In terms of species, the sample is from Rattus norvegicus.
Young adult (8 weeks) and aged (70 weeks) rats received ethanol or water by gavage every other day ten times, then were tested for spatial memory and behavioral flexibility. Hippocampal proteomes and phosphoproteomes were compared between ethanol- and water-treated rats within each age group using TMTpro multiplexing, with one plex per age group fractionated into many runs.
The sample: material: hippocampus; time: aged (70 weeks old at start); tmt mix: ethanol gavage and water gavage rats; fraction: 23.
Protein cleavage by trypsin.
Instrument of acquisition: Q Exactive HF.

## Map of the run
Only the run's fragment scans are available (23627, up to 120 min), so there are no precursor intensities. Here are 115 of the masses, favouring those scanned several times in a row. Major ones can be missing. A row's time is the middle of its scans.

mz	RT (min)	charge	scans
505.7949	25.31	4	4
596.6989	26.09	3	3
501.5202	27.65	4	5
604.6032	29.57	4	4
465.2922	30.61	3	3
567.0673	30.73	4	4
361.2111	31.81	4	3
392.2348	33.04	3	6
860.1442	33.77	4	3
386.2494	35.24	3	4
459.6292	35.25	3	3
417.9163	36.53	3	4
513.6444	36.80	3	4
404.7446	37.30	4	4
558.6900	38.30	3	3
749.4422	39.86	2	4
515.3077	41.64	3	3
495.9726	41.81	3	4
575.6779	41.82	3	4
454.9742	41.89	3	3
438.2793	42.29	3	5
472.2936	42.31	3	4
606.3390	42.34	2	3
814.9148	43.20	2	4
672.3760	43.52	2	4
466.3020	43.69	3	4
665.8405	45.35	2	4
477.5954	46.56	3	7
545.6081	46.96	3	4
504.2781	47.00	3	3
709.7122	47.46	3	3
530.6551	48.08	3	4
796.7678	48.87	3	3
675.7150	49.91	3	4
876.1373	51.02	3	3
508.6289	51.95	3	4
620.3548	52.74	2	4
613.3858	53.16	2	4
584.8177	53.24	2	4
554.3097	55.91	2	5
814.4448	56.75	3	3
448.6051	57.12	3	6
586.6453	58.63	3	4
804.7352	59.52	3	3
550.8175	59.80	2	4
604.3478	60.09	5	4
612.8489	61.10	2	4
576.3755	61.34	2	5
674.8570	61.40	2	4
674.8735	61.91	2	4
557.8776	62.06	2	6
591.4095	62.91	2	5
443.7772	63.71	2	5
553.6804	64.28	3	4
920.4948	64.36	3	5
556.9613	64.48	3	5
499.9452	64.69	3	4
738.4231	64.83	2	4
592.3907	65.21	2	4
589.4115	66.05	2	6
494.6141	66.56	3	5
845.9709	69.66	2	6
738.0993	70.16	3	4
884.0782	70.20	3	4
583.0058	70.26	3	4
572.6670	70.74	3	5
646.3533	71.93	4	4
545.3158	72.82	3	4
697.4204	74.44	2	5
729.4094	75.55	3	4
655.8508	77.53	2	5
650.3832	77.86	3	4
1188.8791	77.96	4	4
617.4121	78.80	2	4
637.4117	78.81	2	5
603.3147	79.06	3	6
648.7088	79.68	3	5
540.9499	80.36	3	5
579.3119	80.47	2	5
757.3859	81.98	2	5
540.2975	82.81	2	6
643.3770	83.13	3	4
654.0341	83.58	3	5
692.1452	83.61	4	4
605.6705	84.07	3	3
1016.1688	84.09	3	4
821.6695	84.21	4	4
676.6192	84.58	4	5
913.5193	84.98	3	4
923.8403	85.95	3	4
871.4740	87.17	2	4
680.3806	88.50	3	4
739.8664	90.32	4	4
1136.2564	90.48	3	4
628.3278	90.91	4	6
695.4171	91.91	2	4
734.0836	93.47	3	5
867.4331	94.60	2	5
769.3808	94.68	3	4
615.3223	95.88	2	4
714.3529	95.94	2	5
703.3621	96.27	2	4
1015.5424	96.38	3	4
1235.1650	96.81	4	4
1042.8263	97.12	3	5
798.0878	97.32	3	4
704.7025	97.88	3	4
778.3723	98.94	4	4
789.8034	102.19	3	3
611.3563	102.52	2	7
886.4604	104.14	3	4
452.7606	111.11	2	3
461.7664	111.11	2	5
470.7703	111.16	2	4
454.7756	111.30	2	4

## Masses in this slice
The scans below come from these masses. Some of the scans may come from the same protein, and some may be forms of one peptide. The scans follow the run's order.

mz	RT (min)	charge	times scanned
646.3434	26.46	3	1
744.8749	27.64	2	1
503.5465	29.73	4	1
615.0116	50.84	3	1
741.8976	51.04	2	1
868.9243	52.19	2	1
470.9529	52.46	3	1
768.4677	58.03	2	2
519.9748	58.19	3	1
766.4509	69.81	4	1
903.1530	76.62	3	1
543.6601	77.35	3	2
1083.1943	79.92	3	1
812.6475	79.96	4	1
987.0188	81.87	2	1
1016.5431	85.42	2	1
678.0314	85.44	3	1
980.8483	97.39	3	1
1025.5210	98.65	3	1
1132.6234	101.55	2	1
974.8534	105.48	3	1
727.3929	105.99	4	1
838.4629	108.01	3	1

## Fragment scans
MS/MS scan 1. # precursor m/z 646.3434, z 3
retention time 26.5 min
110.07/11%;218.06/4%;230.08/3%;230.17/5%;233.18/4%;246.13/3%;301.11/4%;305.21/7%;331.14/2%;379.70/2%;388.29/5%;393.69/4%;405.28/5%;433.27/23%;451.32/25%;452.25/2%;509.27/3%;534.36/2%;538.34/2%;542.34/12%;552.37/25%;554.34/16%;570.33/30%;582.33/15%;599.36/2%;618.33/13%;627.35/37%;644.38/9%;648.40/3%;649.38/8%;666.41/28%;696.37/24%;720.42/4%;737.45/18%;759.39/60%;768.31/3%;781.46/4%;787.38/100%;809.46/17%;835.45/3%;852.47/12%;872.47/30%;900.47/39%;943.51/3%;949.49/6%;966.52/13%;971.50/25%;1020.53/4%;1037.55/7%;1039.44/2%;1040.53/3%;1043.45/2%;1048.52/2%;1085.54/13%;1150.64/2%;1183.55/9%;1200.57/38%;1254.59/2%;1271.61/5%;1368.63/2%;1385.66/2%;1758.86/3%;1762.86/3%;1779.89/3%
Best hit: [+304.2071]-QHGC[+57.0215]LANDANTK[+304.2071] - firm
Fragment ions: H immonium 110.07, int GC[+57.0215] 218.06, int ND 230.08, int AND 301.11, intact tag 305.21, int GC[+57.0215]L 331.14, a1+ 405.28, b1+ 433.27, y1+ 451.32, y2-H2O+ 534.36, a2+ 542.34, y2+ 552.37, b2+ 570.33, a3+ 599.36, b3+ 627.35, y3-H2O+ 648.40, y3-NH3+ 649.38, y3+ 666.41, y4-NH3+ 720.42, y4+ 737.45, a4+ 759.39, b4+ 787.38, y5-NH3+ 835.45, y5+ 852.47, a5+ 872.47, b5+ 900.47, a6+ 943.51, y6-NH3+ 949.49, y6+ 966.52, b6+ 971.50, y7-NH3+ 1020.53, y7+ 1037.55, b7+ 1085.54, y8+ 1150.64, b8-NH3+ 1183.55, b8+ 1200.57, b9-NH3+ 1254.59, b9+ 1271.61, b10-NH3+ 1368.63, b10+ 1385.66

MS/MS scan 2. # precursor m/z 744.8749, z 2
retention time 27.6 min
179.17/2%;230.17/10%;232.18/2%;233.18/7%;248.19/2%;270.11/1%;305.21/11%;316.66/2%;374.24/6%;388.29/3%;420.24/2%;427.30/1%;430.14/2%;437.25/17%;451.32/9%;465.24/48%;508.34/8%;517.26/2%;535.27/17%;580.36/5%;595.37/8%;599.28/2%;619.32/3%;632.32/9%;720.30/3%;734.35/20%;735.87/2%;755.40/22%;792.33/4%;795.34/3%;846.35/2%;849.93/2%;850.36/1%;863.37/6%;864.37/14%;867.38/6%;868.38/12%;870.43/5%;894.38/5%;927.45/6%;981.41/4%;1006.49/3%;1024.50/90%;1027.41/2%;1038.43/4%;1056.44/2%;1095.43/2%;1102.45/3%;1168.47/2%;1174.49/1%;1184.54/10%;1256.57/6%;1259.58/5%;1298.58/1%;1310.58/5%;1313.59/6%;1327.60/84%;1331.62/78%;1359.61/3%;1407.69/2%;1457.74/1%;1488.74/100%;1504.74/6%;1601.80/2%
Best hit: [+304.2071]-C[+57.0215]PGDC[+57.0215]SGK[+304.2071] - firm
Fragment ions: int PGD 270.11, intact tag 305.21, int PGDC[+57.0215] 430.14, a1+ 437.25, y1+ 451.32, b1+ 465.24, y2+ 508.34, y3+ 595.37, b3+ 619.32, b4+ 734.35, precursor-H2O++ 735.87, y4+ 755.40, y5+ 870.43, b5+ 894.38, y6+ 927.45, b6+ 981.41, y7-H2O+ 1006.49, y7+ 1024.50, b7+ 1038.43, precursor+ 1488.74

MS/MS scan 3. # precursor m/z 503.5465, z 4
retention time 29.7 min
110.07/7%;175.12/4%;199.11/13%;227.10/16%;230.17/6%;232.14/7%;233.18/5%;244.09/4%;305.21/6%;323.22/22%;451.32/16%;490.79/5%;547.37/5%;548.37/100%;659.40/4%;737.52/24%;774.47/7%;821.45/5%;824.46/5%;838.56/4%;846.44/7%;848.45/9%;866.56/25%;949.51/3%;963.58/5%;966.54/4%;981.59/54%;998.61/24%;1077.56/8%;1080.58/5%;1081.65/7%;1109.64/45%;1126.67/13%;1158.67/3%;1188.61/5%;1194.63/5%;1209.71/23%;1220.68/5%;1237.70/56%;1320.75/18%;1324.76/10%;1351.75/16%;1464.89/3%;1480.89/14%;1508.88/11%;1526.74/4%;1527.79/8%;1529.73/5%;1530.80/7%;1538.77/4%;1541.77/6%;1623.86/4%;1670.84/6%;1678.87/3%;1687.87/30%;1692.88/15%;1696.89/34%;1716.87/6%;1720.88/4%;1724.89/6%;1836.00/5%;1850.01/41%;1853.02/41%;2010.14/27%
Best hit: [+304.2071]-K[+304.2071]EDQQPEPK[+304.2071] - firm
Fragment ions: intact tag 305.21, y1+ 451.32, y2+ 548.37, y3-H2O+ 659.40, b1+ 737.52, y4+ 774.47, a2+ 838.56, b2+ 866.56, b3-H2O+ 963.58, b3+ 981.59, a4+ 1081.65, b4+ 1109.64, a5+ 1209.71, b5-NH3+ 1220.68, b5+ 1237.70

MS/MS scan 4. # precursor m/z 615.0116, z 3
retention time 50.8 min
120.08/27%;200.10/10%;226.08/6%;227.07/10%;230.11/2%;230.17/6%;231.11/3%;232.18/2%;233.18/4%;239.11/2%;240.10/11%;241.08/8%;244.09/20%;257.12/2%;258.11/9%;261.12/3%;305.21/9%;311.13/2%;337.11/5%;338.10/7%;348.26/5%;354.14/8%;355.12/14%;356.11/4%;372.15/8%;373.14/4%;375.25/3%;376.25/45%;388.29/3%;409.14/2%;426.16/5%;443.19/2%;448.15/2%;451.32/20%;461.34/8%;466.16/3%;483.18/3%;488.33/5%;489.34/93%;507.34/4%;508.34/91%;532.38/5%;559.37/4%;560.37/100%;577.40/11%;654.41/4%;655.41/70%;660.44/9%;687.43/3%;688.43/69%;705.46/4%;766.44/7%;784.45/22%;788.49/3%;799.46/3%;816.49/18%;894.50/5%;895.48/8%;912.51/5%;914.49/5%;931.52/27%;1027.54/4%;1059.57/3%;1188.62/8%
Best hit: [+304.2071]-AIAQQDQEFGK[+304.2071] - firm
Fragment ions: F immonium 120.08, int AQ 200.10, int QE-CO 230.11, int QE-H2O 240.10, int QD 244.09, int QQ 257.12, int QE 258.11, intact tag 305.21, a1+ 348.26, int DQE-H2O 355.12, int QQD 372.15, int DQE 373.14, b1+ 376.25, int AQQD 443.19, y1+ 451.32, a2+ 461.34, b2+ 489.34, y2+ 508.34, a3+ 532.38, b3+ 560.37, y3+ 655.41, a4+ 660.44, b4+ 688.43, y4-H2O+ 766.44, y4+ 784.45, a5+ 788.49, b5-NH3+ 799.46, b5+ 816.49, y5-H2O+ 894.50, y5-NH3+ 895.48, y5+ 912.51, b6-NH3+ 914.49, b6+ 931.52, y6+ 1027.54, b7+ 1059.57, b8+ 1188.62

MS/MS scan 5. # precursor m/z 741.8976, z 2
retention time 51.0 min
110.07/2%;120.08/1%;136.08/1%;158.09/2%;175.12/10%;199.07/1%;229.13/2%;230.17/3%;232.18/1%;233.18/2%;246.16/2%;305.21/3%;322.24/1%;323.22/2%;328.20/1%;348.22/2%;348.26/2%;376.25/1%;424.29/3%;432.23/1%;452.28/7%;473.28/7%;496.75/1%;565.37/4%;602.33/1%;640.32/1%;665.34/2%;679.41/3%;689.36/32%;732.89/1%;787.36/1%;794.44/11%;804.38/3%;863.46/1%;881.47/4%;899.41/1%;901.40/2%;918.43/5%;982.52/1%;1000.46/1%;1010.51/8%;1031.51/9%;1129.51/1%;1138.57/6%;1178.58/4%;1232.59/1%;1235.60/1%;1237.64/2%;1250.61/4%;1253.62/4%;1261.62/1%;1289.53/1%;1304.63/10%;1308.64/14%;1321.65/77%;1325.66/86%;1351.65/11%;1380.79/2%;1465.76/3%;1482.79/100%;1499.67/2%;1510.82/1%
Best hit: [+304.2071]-FLNDSEQVAR - firm
Fragment ions: F immonium 120.08, y1-NH3+ 158.09, y1+ 175.12, y2-NH3+ 229.13, y2+ 246.16, intact tag 305.21, y3-NH3+ 328.20, a1+ 424.29, b1+ 452.28, y4+ 473.28, b2+ 565.37, y5+ 602.33, b3+ 679.41, y6+ 689.36, precursor-H2O++ 732.89, y7-NH3+ 787.36, b4+ 794.44, y7+ 804.38, b5-H2O+ 863.46, b5+ 881.47, y8-NH3+ 901.40, y8+ 918.43, a6+ 982.52, b6+ 1010.51, y9+ 1031.51, b7+ 1138.57, b8+ 1237.64, precursor+ 1482.79

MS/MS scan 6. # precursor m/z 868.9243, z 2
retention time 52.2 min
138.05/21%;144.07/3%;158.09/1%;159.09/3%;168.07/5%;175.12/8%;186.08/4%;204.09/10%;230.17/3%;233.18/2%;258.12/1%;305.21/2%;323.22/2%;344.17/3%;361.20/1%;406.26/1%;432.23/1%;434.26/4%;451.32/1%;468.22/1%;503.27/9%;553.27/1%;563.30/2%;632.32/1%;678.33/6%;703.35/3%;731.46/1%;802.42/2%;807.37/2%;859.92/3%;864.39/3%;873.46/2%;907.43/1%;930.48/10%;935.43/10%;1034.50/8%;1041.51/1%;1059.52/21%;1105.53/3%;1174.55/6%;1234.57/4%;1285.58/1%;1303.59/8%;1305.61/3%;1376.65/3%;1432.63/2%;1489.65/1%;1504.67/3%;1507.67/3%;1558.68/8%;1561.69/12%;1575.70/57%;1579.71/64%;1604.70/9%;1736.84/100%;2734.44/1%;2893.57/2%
Best hit: [+304.2071]-EEDEGAVAEAAWR - firm
Fragment ions: y1-NH3+ 158.09, W immonium 159.09, y1+ 175.12, intact tag 305.21, y2-NH3+ 344.17, y2+ 361.20, a1+ 406.26, y3+ 432.23, b1+ 434.26, y4+ 503.27, b2+ 563.30, y5+ 632.32, b3+ 678.33, y6+ 703.35, y7+ 802.42, b4+ 807.37, precursor-H2O++ 859.92, b5+ 864.39, y8+ 873.46, a6+ 907.43, y9+ 930.48, b6+ 935.43, b7+ 1034.50, y10-H2O+ 1041.51, y10+ 1059.52, b8+ 1105.53, y11+ 1174.55, b9+ 1234.57, y12-H2O+ 1285.58, y12+ 1303.59, b10+ 1305.61, b11+ 1376.65, precursor+ 1736.84

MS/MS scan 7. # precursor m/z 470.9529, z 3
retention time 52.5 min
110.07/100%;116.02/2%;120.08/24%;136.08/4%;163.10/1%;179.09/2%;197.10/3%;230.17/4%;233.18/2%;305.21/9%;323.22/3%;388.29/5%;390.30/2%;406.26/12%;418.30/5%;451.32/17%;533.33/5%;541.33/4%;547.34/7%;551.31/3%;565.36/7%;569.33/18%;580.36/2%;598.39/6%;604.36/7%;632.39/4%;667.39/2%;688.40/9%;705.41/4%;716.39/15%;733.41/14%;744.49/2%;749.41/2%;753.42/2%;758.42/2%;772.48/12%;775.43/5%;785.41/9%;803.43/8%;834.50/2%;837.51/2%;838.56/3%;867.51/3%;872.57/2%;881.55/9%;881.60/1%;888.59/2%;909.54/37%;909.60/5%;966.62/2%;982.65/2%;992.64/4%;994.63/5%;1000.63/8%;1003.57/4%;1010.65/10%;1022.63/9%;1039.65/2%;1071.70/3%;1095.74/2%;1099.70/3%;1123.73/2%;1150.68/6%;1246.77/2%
Best hit: [+304.2071]-LEGELNK[+304.2071] - good
Fragment ions: intact tag 305.21, a1+ 390.30, b1+ 418.30, y1+ 451.32, b2+ 547.34, y2+ 565.36, b3+ 604.36, a4+ 705.41, b4+ 733.41

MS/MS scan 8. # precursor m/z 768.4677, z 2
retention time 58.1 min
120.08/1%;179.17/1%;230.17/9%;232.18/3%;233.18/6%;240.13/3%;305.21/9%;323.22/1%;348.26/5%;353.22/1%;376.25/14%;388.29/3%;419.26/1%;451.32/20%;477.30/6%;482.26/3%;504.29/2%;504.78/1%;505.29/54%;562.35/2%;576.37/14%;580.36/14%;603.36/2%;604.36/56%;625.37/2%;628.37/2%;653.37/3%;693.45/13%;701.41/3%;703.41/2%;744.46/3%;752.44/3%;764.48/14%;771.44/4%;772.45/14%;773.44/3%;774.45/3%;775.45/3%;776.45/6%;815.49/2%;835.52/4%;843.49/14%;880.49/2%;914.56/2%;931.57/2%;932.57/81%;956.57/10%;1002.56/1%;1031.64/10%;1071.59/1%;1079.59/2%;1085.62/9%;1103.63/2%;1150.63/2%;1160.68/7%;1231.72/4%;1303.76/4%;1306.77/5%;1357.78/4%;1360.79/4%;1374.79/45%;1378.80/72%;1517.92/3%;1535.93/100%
Best hit: [+304.2071]-AEVPAALEK[+304.2071] - firm
Fragment ions: int PAA 240.13, intact tag 305.21, a1+ 348.26, int PAAL 353.22, b1+ 376.25, y1+ 451.32, a2+ 477.30, int PAALE 482.26, b2+ 505.29, y2-H2O+ 562.35, a3+ 576.37, y2+ 580.36, b3+ 604.36, y3+ 693.45, b4+ 701.41, a5+ 744.46, y4+ 764.48, b5+ 772.45, a6+ 815.49, y5+ 835.52, b6+ 843.49, y6-H2O+ 914.56, y6+ 932.57, b7+ 956.57, y7+ 1031.64, b8+ 1085.62, y8+ 1160.68, precursor+ 1535.93

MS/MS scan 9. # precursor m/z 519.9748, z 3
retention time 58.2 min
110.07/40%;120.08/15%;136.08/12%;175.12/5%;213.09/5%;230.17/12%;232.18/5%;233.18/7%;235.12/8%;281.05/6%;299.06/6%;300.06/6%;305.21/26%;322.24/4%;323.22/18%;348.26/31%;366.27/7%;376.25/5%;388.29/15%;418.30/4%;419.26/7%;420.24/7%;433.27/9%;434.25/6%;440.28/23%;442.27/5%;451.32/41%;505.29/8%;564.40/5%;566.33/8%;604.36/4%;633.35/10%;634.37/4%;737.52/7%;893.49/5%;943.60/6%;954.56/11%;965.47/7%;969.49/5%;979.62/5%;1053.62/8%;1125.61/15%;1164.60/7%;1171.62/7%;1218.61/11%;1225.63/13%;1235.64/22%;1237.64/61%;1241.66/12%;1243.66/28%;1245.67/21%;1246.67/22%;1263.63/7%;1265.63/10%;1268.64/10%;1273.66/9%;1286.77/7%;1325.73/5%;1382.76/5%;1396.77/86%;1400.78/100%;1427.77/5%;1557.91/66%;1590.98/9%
Best hit: unassigned

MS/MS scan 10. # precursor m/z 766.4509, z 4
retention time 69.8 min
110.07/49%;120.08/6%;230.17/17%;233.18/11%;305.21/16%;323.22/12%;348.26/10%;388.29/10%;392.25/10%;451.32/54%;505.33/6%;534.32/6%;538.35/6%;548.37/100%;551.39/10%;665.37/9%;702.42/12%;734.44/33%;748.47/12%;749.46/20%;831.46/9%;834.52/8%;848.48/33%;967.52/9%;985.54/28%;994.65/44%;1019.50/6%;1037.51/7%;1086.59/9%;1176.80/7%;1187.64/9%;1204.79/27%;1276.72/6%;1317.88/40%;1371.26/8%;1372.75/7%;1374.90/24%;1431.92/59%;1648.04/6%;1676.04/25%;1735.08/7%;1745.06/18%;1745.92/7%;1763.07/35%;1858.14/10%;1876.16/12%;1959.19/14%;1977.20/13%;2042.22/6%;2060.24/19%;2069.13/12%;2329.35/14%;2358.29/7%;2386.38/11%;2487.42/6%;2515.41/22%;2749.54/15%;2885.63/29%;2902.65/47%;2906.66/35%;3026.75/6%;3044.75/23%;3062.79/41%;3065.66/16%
Best hit: [+304.2071]-SIGK[+304.2071]PLLGGPFSLTTHNGEPK[+304.2071] - firm
Fragment ions: H immonium 110.07, F immonium 120.08, intact tag 305.21, b1+ 392.25, y1+ 451.32, b2+ 505.33, y2+ 548.37, y4+ 734.44, y5-NH3+ 831.46, y5+ 848.48, y6+ 985.54, b4+ 994.65, y7+ 1086.59, a6+ 1176.80, y8+ 1187.64, b6+ 1204.79, b7+ 1317.88, b8+ 1374.90, b9+ 1431.92, a11+ 1648.04, b11+ 1676.04, a12+ 1735.08, b12-H2O+ 1745.06, y14+ 1745.92, b12+ 1763.07, b13-H2O+ 1858.14, b13+ 1876.16, b14-H2O+ 1959.19, b14+ 1977.20, b15-H2O+ 2060.24, y17+ 2069.13, b17+ 2329.35, b18+ 2386.38, a19+ 2487.42, b19+ 2515.41, precursor+ 3062.79

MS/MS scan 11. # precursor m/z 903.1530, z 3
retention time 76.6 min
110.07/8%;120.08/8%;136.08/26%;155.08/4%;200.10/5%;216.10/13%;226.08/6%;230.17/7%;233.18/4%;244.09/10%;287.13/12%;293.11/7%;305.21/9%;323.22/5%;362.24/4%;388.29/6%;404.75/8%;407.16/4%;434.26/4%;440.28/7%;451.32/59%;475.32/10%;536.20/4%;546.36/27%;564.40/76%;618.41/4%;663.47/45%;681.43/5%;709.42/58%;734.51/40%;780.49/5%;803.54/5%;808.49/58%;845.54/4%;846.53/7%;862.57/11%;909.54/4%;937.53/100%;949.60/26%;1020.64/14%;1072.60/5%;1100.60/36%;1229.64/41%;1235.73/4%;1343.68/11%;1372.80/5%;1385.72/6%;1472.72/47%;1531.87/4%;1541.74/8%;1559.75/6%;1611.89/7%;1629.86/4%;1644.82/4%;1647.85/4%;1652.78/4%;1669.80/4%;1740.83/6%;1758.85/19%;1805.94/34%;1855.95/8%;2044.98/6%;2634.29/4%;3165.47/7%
Best hit: [+304.2071]-GLAYVEYENESQASQAVLK[+304.2071] - firm
Fragment ions: Y immonium 136.08, int QA 200.10, int SQ 216.10, int EN-H2O 226.08, int EN 244.09, int SQA 287.13, int EY 293.11, intact tag 305.21, b1+ 362.24, int YEN 407.16, y1+ 451.32, b2+ 475.32, int EYEN 536.20, b3+ 546.36, y2+ 564.40, y3+ 663.47, a4+ 681.43, b4+ 709.42, y4+ 734.51, a5+ 780.49, b5+ 808.49, y5-NH3+ 845.54, y5+ 862.57, a6+ 909.54, b6+ 937.53, y6+ 949.60, y7+ 1020.64, a7+ 1072.60, b7+ 1100.60, b8+ 1229.64, y9+ 1235.73, b9+ 1343.68, b10+ 1472.72, b11-H2O+ 1541.74, b11+ 1559.75, b12-H2O+ 1669.80, b13-H2O+ 1740.83, b13+ 1758.85, b16+ 2044.98

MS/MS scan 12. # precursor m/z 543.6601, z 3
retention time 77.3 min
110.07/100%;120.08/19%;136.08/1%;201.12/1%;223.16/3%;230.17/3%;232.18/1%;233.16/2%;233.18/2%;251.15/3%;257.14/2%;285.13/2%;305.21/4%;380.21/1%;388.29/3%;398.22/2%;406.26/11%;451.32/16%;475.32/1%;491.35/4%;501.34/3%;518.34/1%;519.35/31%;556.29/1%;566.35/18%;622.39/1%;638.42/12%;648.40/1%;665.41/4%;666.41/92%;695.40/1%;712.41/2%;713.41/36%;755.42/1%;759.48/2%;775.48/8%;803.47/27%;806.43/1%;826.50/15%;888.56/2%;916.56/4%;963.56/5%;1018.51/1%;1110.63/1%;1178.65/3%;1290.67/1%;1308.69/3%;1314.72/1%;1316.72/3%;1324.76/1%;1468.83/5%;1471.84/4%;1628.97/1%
Best hit: [+304.2071]-TIFHLFDK[+304.2071] - firm
Fragment ions: H immonium 110.07, F immonium 120.08, int HL-CO 223.16, int HL 251.15, int FH-CO 257.14, int FH 285.13, intact tag 305.21, int IFH 398.22, b1+ 406.26, y1+ 451.32, a2+ 491.35, b2-H2O+ 501.34, b2+ 519.35, y2+ 566.35, a3+ 638.42, b3-H2O+ 648.40, b3+ 666.41, y3-H2O+ 695.40, y3+ 713.41, a4+ 775.48, b4+ 803.47, y4+ 826.50, a5+ 888.56, b5+ 916.56, y5+ 963.56, y6+ 1110.63, b7+ 1178.65, precursor+ 1628.97

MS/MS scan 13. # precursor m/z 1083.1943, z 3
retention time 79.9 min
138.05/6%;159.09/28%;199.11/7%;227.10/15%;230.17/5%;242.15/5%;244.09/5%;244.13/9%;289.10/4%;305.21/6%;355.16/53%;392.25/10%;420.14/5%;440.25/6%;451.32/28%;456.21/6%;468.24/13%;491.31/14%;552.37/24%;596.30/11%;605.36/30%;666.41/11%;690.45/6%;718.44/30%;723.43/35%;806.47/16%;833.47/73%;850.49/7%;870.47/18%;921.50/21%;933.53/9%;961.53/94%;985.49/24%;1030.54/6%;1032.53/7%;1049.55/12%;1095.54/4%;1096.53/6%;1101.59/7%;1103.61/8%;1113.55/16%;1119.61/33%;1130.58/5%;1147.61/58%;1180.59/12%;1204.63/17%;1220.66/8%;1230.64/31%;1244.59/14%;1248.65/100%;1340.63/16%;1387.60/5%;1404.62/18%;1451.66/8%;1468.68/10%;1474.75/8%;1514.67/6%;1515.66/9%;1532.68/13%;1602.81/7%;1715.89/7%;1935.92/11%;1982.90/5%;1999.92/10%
Best hit: [+304.2071]-SVNLDQWTPEQIQC[+57.0215]MQDM[+15.9949]GNTK[+304.2071] - firm
Fragment ions: W immonium 159.09, int TP 199.11, int PE 227.10, int QI 242.15, int DQ 244.09, int QC[+57.0215] 289.10, intact tag 305.21, int PEQ 355.16, b1+ 392.25, int QC[+57.0215]M 420.14, y1+ 451.32, int TPEQ 456.21, int PEQI 468.24, b2+ 491.31, y2+ 552.37, int PEQIQ 596.30, b3+ 605.36, y3+ 666.41, a4+ 690.45, b4+ 718.44, y4+ 723.43, y5-CH4SO+ 806.47, b5+ 833.47, y5+ 870.47, y6-CH4SO+ 921.50, a6+ 933.53, b6+ 961.53, y6+ 985.49, y7-CH4SO+ 1049.55, y7-H2O+ 1095.54, y7-NH3+ 1096.53, y7+ 1113.55, a7+ 1119.61, b7-NH3+ 1130.58, b7+ 1147.61, y8-CH4SO+ 1180.59, a8+ 1220.66, b8-H2O+ 1230.64, y8+ 1244.59, b8+ 1248.65, y9-CH4SO+ 1340.63, y9-NH3+ 1387.60, y9+ 1404.62, y10-CH4SO+ 1468.68, b10+ 1474.75, y10-H2O+ 1514.67, y10-NH3+ 1515.66, y10+ 1532.68, b11+ 1602.81, b12+ 1715.89, y14-CH4SO+ 1935.92, y14-NH3+ 1982.90, y14+ 1999.92

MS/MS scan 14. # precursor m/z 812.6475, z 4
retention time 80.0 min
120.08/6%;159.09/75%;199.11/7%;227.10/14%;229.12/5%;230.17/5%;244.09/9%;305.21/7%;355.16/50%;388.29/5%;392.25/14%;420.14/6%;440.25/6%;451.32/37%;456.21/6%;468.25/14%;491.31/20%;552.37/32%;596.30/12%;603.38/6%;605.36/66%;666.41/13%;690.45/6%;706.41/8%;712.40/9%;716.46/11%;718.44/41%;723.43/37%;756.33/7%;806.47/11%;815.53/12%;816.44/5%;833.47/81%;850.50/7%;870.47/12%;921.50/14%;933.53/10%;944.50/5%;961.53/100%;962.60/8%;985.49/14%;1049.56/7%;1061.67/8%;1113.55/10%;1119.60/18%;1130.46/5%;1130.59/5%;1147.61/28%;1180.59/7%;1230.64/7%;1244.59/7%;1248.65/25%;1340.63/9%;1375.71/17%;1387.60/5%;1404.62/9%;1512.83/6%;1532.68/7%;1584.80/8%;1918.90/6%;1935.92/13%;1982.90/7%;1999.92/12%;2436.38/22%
Same neutral mass as scan 13, in a different charge state and at about the same time. Recurring here: that scan's y4+, y5+, y6+, y7+, y8+, y9+, y10+ and y14+.
Best hit: [+304.2071]-SVNLDQWTPEQIQC[+57.0215]MQDM[+15.9949]GNTK[+304.2071] - firm
Fragment ions: W immonium 159.09, int TP 199.11, int PE 227.10, int LD 229.12, int DQ 244.09, intact tag 305.21, int PEQ 355.16, b1+ 392.25, int QC[+57.0215]M 420.14, y1+ 451.32, int TPEQ 456.21, int PEQI 468.25, b2+ 491.31, y2+ 552.37, int PEQIQ 596.30, b3+ 605.36, y3+ 666.41, a4+ 690.45, y4-NH3+ 706.41, b4+ 718.44, y4+ 723.43, int PEQIQC[+57.0215] 756.33, y5-CH4SO+ 806.47, b5-NH3+ 816.44, b5+ 833.47, y5+ 870.47, y6-CH4SO+ 921.50, a6+ 933.53, b6-NH3+ 944.50, b6+ 961.53, y6+ 985.49, y7-CH4SO+ 1049.56, y7+ 1113.55, b7-NH3+ 1130.59, b7+ 1147.61, y8-CH4SO+ 1180.59, b8-H2O+ 1230.64, y8+ 1244.59, b8+ 1248.65, y9-CH4SO+ 1340.63, y9-NH3+ 1387.60, y9+ 1404.62, y10+ 1532.68, b11-H2O+ 1584.80, y14-CH4SO+ 1935.92, y14-NH3+ 1982.90, y14+ 1999.92

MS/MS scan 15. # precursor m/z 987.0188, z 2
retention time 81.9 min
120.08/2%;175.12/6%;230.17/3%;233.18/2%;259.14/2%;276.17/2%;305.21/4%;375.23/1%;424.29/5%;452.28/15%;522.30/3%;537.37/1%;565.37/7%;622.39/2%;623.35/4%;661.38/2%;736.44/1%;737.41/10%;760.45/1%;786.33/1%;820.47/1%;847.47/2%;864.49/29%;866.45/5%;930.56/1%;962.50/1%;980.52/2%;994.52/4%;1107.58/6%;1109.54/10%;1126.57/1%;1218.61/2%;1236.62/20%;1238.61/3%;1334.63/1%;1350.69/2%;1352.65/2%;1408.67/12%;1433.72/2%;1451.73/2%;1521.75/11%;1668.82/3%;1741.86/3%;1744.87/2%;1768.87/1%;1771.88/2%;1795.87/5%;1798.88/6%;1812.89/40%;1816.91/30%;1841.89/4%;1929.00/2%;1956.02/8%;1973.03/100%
Best hit: [+304.2071]-FLGDEQDQITFVTR - firm
Fragment ions: F immonium 120.08, y1+ 175.12, y2-NH3+ 259.14, y2+ 276.17, intact tag 305.21, y3+ 375.23, a1+ 424.29, b1+ 452.28, y4+ 522.30, a2+ 537.37, b2+ 565.37, b3+ 622.39, y5+ 623.35, y6+ 736.44, b4+ 737.41, y7-NH3+ 847.47, y7+ 864.49, b5+ 866.45, y8-NH3+ 962.50, b6+ 994.52, y9+ 1107.58, b7+ 1109.54, y10-H2O+ 1218.61, y10+ 1236.62, y11-NH3+ 1334.63, b9+ 1350.69, y12+ 1408.67, b10-H2O+ 1433.72, b10+ 1451.73, y13+ 1521.75, precursor+ 1973.03

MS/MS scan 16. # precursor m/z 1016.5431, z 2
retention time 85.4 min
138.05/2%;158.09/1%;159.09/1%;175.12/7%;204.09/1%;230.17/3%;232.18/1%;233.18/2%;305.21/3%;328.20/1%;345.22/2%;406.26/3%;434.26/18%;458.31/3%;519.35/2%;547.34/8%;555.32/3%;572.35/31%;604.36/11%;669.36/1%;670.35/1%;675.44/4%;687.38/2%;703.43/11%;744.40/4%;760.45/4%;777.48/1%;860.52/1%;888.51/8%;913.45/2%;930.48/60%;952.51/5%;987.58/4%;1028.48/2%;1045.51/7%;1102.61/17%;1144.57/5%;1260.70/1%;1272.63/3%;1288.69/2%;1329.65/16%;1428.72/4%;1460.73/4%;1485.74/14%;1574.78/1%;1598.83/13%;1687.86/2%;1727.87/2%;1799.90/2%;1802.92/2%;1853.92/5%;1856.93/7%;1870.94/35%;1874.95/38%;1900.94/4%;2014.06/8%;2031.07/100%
Best hit: [+304.2071]-ELGVGQVDWGDNLGLR - firm
Fragment ions: y1-NH3+ 158.09, W immonium 159.09, y1+ 175.12, intact tag 305.21, y3-NH3+ 328.20, y3+ 345.22, a1+ 406.26, b1+ 434.26, y4+ 458.31, a2+ 519.35, b2+ 547.34, y5-NH3+ 555.32, y5+ 572.35, b3+ 604.36, y6-H2O+ 669.36, y6-NH3+ 670.35, a4+ 675.44, y6+ 687.38, b4+ 703.43, y7+ 744.40, b5+ 760.45, a6+ 860.52, b6+ 888.51, y8-NH3+ 913.45, y8+ 930.48, b7+ 987.58, y9-NH3+ 1028.48, y9+ 1045.51, b8+ 1102.61, y10+ 1144.57, a9+ 1260.70, y11+ 1272.63, b9+ 1288.69, y12+ 1329.65, y13+ 1428.72, b11+ 1460.73, y14+ 1485.74, b12+ 1574.78, y15+ 1598.83, b13+ 1687.86, b14-NH3+ 1727.87

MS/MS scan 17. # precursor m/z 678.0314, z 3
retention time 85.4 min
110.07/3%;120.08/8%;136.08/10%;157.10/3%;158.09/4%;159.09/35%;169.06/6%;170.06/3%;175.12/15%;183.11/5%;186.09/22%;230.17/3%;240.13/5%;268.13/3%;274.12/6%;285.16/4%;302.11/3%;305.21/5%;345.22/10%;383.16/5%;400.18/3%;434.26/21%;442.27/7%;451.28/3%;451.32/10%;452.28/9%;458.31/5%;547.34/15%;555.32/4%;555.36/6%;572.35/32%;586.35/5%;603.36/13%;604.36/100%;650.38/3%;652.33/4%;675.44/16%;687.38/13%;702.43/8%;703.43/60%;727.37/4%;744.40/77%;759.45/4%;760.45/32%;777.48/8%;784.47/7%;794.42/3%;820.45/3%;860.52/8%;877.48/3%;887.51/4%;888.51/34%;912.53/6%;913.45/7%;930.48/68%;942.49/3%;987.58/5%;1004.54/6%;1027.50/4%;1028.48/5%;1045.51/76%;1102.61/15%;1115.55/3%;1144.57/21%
Same neutral mass as scan 16, at another charge and at about the same time. Shared peaks include that scan's y3+, y4+, y5+, y6+, y7+, y8+, y9+ and y10+.
Best hit: [+304.2071]-ELGVGQVDWGDNLGLR - firm
Fragment ions: int GV 157.10, y1-NH3+ 158.09, W immonium 159.09, y1+ 175.12, int GQ 186.09, int DW-CO 274.12, int VGQ 285.16, int DW 302.11, intact tag 305.21, y3+ 345.22, int GQVD 400.18, b1+ 434.26, y4+ 458.31, b2+ 547.34, y5-NH3+ 555.32, y5+ 572.35, b3-H2O+ 586.35, b3+ 604.36, a4+ 675.44, y6+ 687.38, b4+ 703.43, y7-NH3+ 727.37, y7+ 744.40, b5+ 760.45, a6+ 860.52, b6+ 888.51, y8-NH3+ 913.45, y8+ 930.48, b7+ 987.58, y9-H2O+ 1027.50, y9-NH3+ 1028.48, y9+ 1045.51, b8+ 1102.61, y10+ 1144.57

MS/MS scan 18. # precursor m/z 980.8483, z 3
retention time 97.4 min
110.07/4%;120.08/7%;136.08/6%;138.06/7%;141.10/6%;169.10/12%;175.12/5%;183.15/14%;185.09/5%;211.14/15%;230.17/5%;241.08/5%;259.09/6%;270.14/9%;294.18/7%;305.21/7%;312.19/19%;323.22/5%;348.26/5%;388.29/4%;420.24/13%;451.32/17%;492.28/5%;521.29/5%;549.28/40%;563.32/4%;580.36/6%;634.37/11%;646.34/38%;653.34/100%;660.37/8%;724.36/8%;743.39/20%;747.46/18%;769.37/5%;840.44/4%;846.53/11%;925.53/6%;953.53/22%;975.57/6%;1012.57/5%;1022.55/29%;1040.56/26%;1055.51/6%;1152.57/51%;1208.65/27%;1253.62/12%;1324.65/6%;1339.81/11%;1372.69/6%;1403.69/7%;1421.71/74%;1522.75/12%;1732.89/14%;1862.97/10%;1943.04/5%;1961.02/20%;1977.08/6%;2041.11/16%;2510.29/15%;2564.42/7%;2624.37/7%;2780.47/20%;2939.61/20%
Best hit: [+304.2071]-DEPPPLSPAPLTPATPSSLDPFFSR - firm
Fragment ions: F immonium 120.08, int PA-CO 141.10, int PA 169.10, y1+ 175.12, int PL-CO 183.15, int SP 185.09, int PL 211.14, int TPA 270.14, int PLT-H2O 294.18, intact tag 305.21, int PLT 312.19, b1+ 420.24, int PPPLS 492.28, a2+ 521.29, b2+ 549.28, int PPLSPA 563.32, b3+ 646.34, y5+ 653.34, b4+ 743.39, b5+ 840.44, a6+ 925.53, b6+ 953.53, a7+ 1012.57, b7-H2O+ 1022.55, b7+ 1040.56, y9+ 1055.51, y10+ 1152.57, b9+ 1208.65, y11+ 1253.62, y12+ 1324.65, y13-H2O+ 1403.69, y13+ 1421.71, y14+ 1522.75, y16+ 1732.89

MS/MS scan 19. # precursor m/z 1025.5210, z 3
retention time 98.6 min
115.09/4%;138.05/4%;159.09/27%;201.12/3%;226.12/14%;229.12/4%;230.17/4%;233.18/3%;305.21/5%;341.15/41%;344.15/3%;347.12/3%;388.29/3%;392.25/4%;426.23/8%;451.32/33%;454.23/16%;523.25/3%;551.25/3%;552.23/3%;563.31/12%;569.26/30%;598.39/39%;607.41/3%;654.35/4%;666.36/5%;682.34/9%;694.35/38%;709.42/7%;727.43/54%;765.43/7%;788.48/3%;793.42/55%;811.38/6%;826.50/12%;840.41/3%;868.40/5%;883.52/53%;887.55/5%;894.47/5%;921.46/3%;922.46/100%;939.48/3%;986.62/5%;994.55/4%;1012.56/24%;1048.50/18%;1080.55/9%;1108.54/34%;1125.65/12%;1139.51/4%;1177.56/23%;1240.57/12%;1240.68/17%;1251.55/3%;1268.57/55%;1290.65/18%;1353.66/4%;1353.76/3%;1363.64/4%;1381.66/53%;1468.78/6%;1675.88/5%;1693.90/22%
Best hit: [+304.2071]-SGNMVEWC[+57.0215]LPQDIDLEGVEFK[+304.2071] - firm
Fragment ions: W immonium 159.09, int VE-CO 201.12, int PQ 226.12, int VE 229.12, intact tag 305.21, int PQD 341.15, int DID 344.15, int WC[+57.0215] 347.12, b1+ 392.25, y1+ 451.32, int LPQD 454.23, b3+ 563.31, int PQDID 569.26, y2+ 598.39, a4+ 666.36, int PQDIDL 682.34, b4+ 694.35, y3-H2O+ 709.42, y3+ 727.43, a5+ 765.43, b5+ 793.42, y4+ 826.50, y5+ 883.52, a6+ 894.47, b6+ 922.46, y6-H2O+ 994.55, y6+ 1012.56, a7+ 1080.55, b7+ 1108.54, y7+ 1125.65, a8+ 1240.57, y8+ 1240.68, b8-NH3+ 1251.55, b8+ 1268.57, a9+ 1353.66, y9+ 1353.76, b9-H2O+ 1363.64, b9+ 1381.66, y10+ 1468.78, y12-H2O+ 1675.88, y12+ 1693.90

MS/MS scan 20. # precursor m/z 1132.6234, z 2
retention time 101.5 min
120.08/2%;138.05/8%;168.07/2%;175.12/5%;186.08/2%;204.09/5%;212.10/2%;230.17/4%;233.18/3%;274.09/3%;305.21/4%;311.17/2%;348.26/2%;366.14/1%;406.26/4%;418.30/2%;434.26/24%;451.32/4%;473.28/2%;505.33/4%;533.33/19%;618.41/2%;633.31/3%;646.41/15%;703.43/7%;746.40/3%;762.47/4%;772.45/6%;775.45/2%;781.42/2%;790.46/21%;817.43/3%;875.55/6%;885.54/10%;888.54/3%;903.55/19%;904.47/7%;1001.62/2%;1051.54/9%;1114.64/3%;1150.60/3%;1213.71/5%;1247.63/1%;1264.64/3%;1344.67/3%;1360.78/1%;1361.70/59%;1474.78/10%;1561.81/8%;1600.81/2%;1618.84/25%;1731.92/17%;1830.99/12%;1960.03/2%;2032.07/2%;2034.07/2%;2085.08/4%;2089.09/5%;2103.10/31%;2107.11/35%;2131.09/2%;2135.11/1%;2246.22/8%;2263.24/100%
Best hit: [+304.2071]-EVLGSLPNVFSALC[+57.0215]LNAR - firm
Fragment ions: F immonium 120.08, y1+ 175.12, int PN 212.10, intact tag 305.21, int PNV 311.17, a1+ 406.26, b1+ 434.26, y4+ 473.28, a2+ 505.33, b2+ 533.33, a3+ 618.41, y5+ 633.31, b3+ 646.41, b4+ 703.43, y6+ 746.40, a5+ 762.47, b5-H2O+ 772.45, y14++ 781.42, b5+ 790.46, y7+ 817.43, a6+ 875.55, b6-H2O+ 885.54, b6+ 903.55, y8+ 904.47, y9+ 1051.54, b8+ 1114.64, y10+ 1150.60, b9+ 1213.71, y11-NH3+ 1247.63, y11+ 1264.64, y12-NH3+ 1344.67, b10+ 1360.78, y12+ 1361.70, y13+ 1474.78, y14+ 1561.81, y15-H2O+ 1600.81, y15+ 1618.84, y16+ 1731.92, y17+ 1830.99

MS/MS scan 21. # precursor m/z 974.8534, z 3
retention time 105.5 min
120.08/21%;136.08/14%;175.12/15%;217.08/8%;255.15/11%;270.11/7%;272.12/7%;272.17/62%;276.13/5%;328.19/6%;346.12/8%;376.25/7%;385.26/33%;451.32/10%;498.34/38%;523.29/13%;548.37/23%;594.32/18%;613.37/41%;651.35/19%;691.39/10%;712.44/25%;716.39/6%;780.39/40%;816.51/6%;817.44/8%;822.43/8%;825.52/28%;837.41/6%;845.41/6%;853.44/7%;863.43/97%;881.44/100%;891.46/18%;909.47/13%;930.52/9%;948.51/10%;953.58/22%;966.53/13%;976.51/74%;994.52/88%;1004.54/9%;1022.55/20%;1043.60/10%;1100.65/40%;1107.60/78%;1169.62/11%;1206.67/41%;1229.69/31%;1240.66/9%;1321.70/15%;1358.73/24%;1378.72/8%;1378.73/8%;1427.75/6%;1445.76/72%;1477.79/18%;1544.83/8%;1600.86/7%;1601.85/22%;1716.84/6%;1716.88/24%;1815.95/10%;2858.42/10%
Best hit: [+304.2071]-AM[+15.9949]AGETILVDGVSEEFQLVDLLPR - firm
Fragment ions: F immonium 120.08, y1+ 175.12, int SE 217.08, y2-NH3+ 255.15, int VDG 272.12, y2+ 272.17, int FQ 276.13, int LVD 328.19, int SEE 346.12, b1+ 376.25, y3+ 385.26, y4+ 498.34, b2+ 523.29, b3+ 594.32, y5+ 613.37, b4+ 651.35, y6+ 712.44, b5-CH4SO+ 716.39, b5+ 780.39, b6-CH4SO+ 817.44, y7+ 825.52, a6+ 853.44, b6-H2O+ 863.43, b6+ 881.44, b7-CH4SO+ 930.52, y8+ 953.58, a7+ 966.53, b7-H2O+ 976.51, b7+ 994.52, b8-CH4SO+ 1043.60, y9+ 1100.65, b8+ 1107.60, b9+ 1206.67, y10+ 1229.69, b10+ 1321.70, y11+ 1358.73, b11+ 1378.72, y12-H2O+ 1427.75, y12+ 1445.76, b12+ 1477.79, y13+ 1544.83, y14+ 1601.85, y15+ 1716.88, y16+ 1815.95

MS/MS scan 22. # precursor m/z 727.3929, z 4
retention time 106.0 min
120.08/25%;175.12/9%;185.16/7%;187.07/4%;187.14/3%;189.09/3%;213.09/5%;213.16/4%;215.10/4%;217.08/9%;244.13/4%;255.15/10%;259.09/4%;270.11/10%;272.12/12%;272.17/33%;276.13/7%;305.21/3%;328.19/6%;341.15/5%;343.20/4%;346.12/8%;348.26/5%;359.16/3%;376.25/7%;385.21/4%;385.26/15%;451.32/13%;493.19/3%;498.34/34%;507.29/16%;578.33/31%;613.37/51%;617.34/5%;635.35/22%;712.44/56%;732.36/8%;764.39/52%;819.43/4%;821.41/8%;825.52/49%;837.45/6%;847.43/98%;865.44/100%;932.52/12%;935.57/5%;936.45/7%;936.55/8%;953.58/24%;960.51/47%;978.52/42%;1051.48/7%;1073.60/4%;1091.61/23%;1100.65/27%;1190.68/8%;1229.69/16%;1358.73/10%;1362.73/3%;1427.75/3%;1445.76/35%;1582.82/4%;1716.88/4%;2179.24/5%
Against scan 21, this peptide measures about 16.00 Da lighter. Recurring here: that scan's y6+, y7+, y8+, y9+, y10+, y11+, y12+ and y15+. Moved by the same mass: scan 21's b2+ to 507.29, b3+ to 578.33, b4+ to 635.35, b5+ to 764.39, b6+ to 865.44.
Best hit: [+304.2071]-AMAGETILVDGVSEEFQLVDLLPR - firm
Fragment ions: F immonium 120.08, y1+ 175.12, int LV-CO 185.16, int GE 187.07, int SE-CO 189.09, int LV 213.16, int VD 215.10, int SE 217.08, int GVS 244.13, y2-NH3+ 255.15, int EE 259.09, int VDG 272.12, y2+ 272.17, int FQ 276.13, intact tag 305.21, int LVD 328.19, int SEE 346.12, a1+ 348.26, int AGET 359.16, b1+ 376.25, int LVDG 385.21, y3+ 385.26, int SEEF 493.19, y4+ 498.34, b2+ 507.29, b3+ 578.33, y5+ 613.37, b4-H2O+ 617.34, b4+ 635.35, y6+ 712.44, b5+ 764.39, y7+ 825.52, a6+ 837.45, b6-H2O+ 847.43, b6+ 865.44, y8-H2O+ 935.57, y8-NH3+ 936.55, y8+ 953.58, b7-H2O+ 960.51, b7+ 978.52, b8-H2O+ 1073.60, b8+ 1091.61, y9+ 1100.65, b9+ 1190.68, y10+ 1229.69, y11+ 1358.73, b11+ 1362.73, y12-H2O+ 1427.75, y12+ 1445.76, y15+ 1716.88

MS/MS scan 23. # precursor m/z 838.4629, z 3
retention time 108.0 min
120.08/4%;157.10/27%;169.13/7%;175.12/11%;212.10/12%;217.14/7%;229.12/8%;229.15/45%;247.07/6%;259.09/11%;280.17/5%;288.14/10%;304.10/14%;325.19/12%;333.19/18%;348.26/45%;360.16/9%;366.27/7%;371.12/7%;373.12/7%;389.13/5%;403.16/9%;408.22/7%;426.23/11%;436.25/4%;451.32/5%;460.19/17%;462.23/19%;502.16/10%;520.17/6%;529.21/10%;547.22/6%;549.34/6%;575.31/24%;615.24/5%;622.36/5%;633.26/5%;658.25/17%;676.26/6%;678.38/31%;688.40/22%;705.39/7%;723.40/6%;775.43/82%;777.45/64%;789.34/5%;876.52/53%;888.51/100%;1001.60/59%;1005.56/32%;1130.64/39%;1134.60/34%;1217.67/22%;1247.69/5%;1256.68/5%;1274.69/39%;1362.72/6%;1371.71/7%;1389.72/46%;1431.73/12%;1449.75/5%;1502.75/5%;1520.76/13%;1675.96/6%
Best hit: [+304.2071]-MIEVVEEIDSIPSLPNLTPL - firm
Fragment ions: y2+ 229.15, int LPN 325.19, int PNLT 426.23, b1+ 436.25, b2+ 549.34, int PSLPNL 622.36, b3+ 678.38, b4+ 777.45, b5+ 876.52, b6+ 1005.56, b7+ 1134.60, b8+ 1247.69, b9+ 1362.72, b10-H2O+ 1431.73, b10+ 1449.75

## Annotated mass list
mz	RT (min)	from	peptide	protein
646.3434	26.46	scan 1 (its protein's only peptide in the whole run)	[+304.2071]-QHGC[+57.0215]LANDANTK[+304.2071]	Arfgap2 (rests on one peptide)
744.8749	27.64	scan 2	[+304.2071]-C[+57.0215]PGDC[+57.0215]SGK[+304.2071]	Tnr
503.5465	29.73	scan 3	[+304.2071]-K[+304.2071]EDQQPEPK[+304.2071]	Smap1
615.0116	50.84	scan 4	[+304.2071]-AIAQQDQEFGK[+304.2071]	Tnks1bp1
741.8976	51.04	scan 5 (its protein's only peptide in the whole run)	[+304.2071]-FLNDSEQVAR	Tmub1 (rests on one peptide)
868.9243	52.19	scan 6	[+304.2071]-EEDEGAVAEAAWR	Micu3
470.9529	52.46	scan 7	[+304.2071]-LEGELNK[+304.2071]	Sart3
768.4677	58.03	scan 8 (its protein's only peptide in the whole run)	[+304.2071]-AEVPAALEK[+304.2071]	Thtpa (rests on one peptide)
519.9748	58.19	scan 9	unknown	-
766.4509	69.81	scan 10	[+304.2071]-SIGK[+304.2071]PLLGGPFSLTTHNGEPK[+304.2071]	Sco1
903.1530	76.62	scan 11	[+304.2071]-GLAYVEYENESQASQAVLK[+304.2071]	Sart3
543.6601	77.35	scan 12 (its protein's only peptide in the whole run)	[+304.2071]-TIFHLFDK[+304.2071]	Exoc5 (rests on one peptide)
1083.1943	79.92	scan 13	[+304.2071]-SVNLDQWTPEQIQC[+57.0215]MQDM[+15.9949]GNTK[+304.2071]	Smap1
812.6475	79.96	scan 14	[+304.2071]-SVNLDQWTPEQIQC[+57.0215]MQDM[+15.9949]GNTK[+304.2071]	Smap1
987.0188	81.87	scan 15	[+304.2071]-FLGDEQDQITFVTR	Huwe1
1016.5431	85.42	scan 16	[+304.2071]-ELGVGQVDWGDNLGLR	Tnks1bp1
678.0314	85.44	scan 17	[+304.2071]-ELGVGQVDWGDNLGLR	Tnks1bp1
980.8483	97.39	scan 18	[+304.2071]-DEPPPLSPAPLTPATPSSLDPFFSR	Huwe1
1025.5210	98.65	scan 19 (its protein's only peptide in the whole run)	[+304.2071]-SGNMVEWC[+57.0215]LPQDIDLEGVEFK[+304.2071]	Dennd11 (rests on one peptide)
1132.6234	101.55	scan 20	[+304.2071]-EVLGSLPNVFSALC[+57.0215]LNAR	Huwe1
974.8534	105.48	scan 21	[+304.2071]-AM[+15.9949]AGETILVDGVSEEFQLVDLLPR	Tnr
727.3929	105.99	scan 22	[+304.2071]-AMAGETILVDGVSEEFQLVDLLPR	Tnr
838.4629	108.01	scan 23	[+304.2071]-MIEVVEEIDSIPSLPNLTPL	Sco1

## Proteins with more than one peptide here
- Scans 2, 21 and 22: 2 peptides of Tenascin-R (Tnr, Q05546). These scans cover residues 266-273 and 989-1012 of its 1356 residues.
- Scans 3, 13 and 14: 2 peptides of Small ArfGAP 1 (Smap1, A0ABK0L9X6). These scans cover residues 174-195 and 298-306 of its 569 residues.
- Scans 4, 16 and 17: 2 peptides of Tankyrase 1 binding protein 1 (Tnks1bp1, D3ZF26). These scans cover residues 932-942 and 1281-1296 of its 1705 residues.
- Scans 7 and 11: 2 peptides of Spliceosome associated factor 3, U4/U6 recycling protein (Sart3, D3ZAS8). These scans cover residues 123-129 and 858-876 of its 978 residues.
- Scans 10 and 23: 2 peptides of Similar to SCO cytochrome oxidase deficient homolog 1 (Yeast) (Predicted) (Sco1, A6HFH6). These scans cover residues 113-133 and 163-182 of its 284 residues.
- Scans 15, 18 and 20: 3 peptides of E3 ubiquitin-protein ligase HUWE1 (Huwe1, P51593). These scans cover residues 418-431, 675-692 and 3993-4017 of its 4454 residues.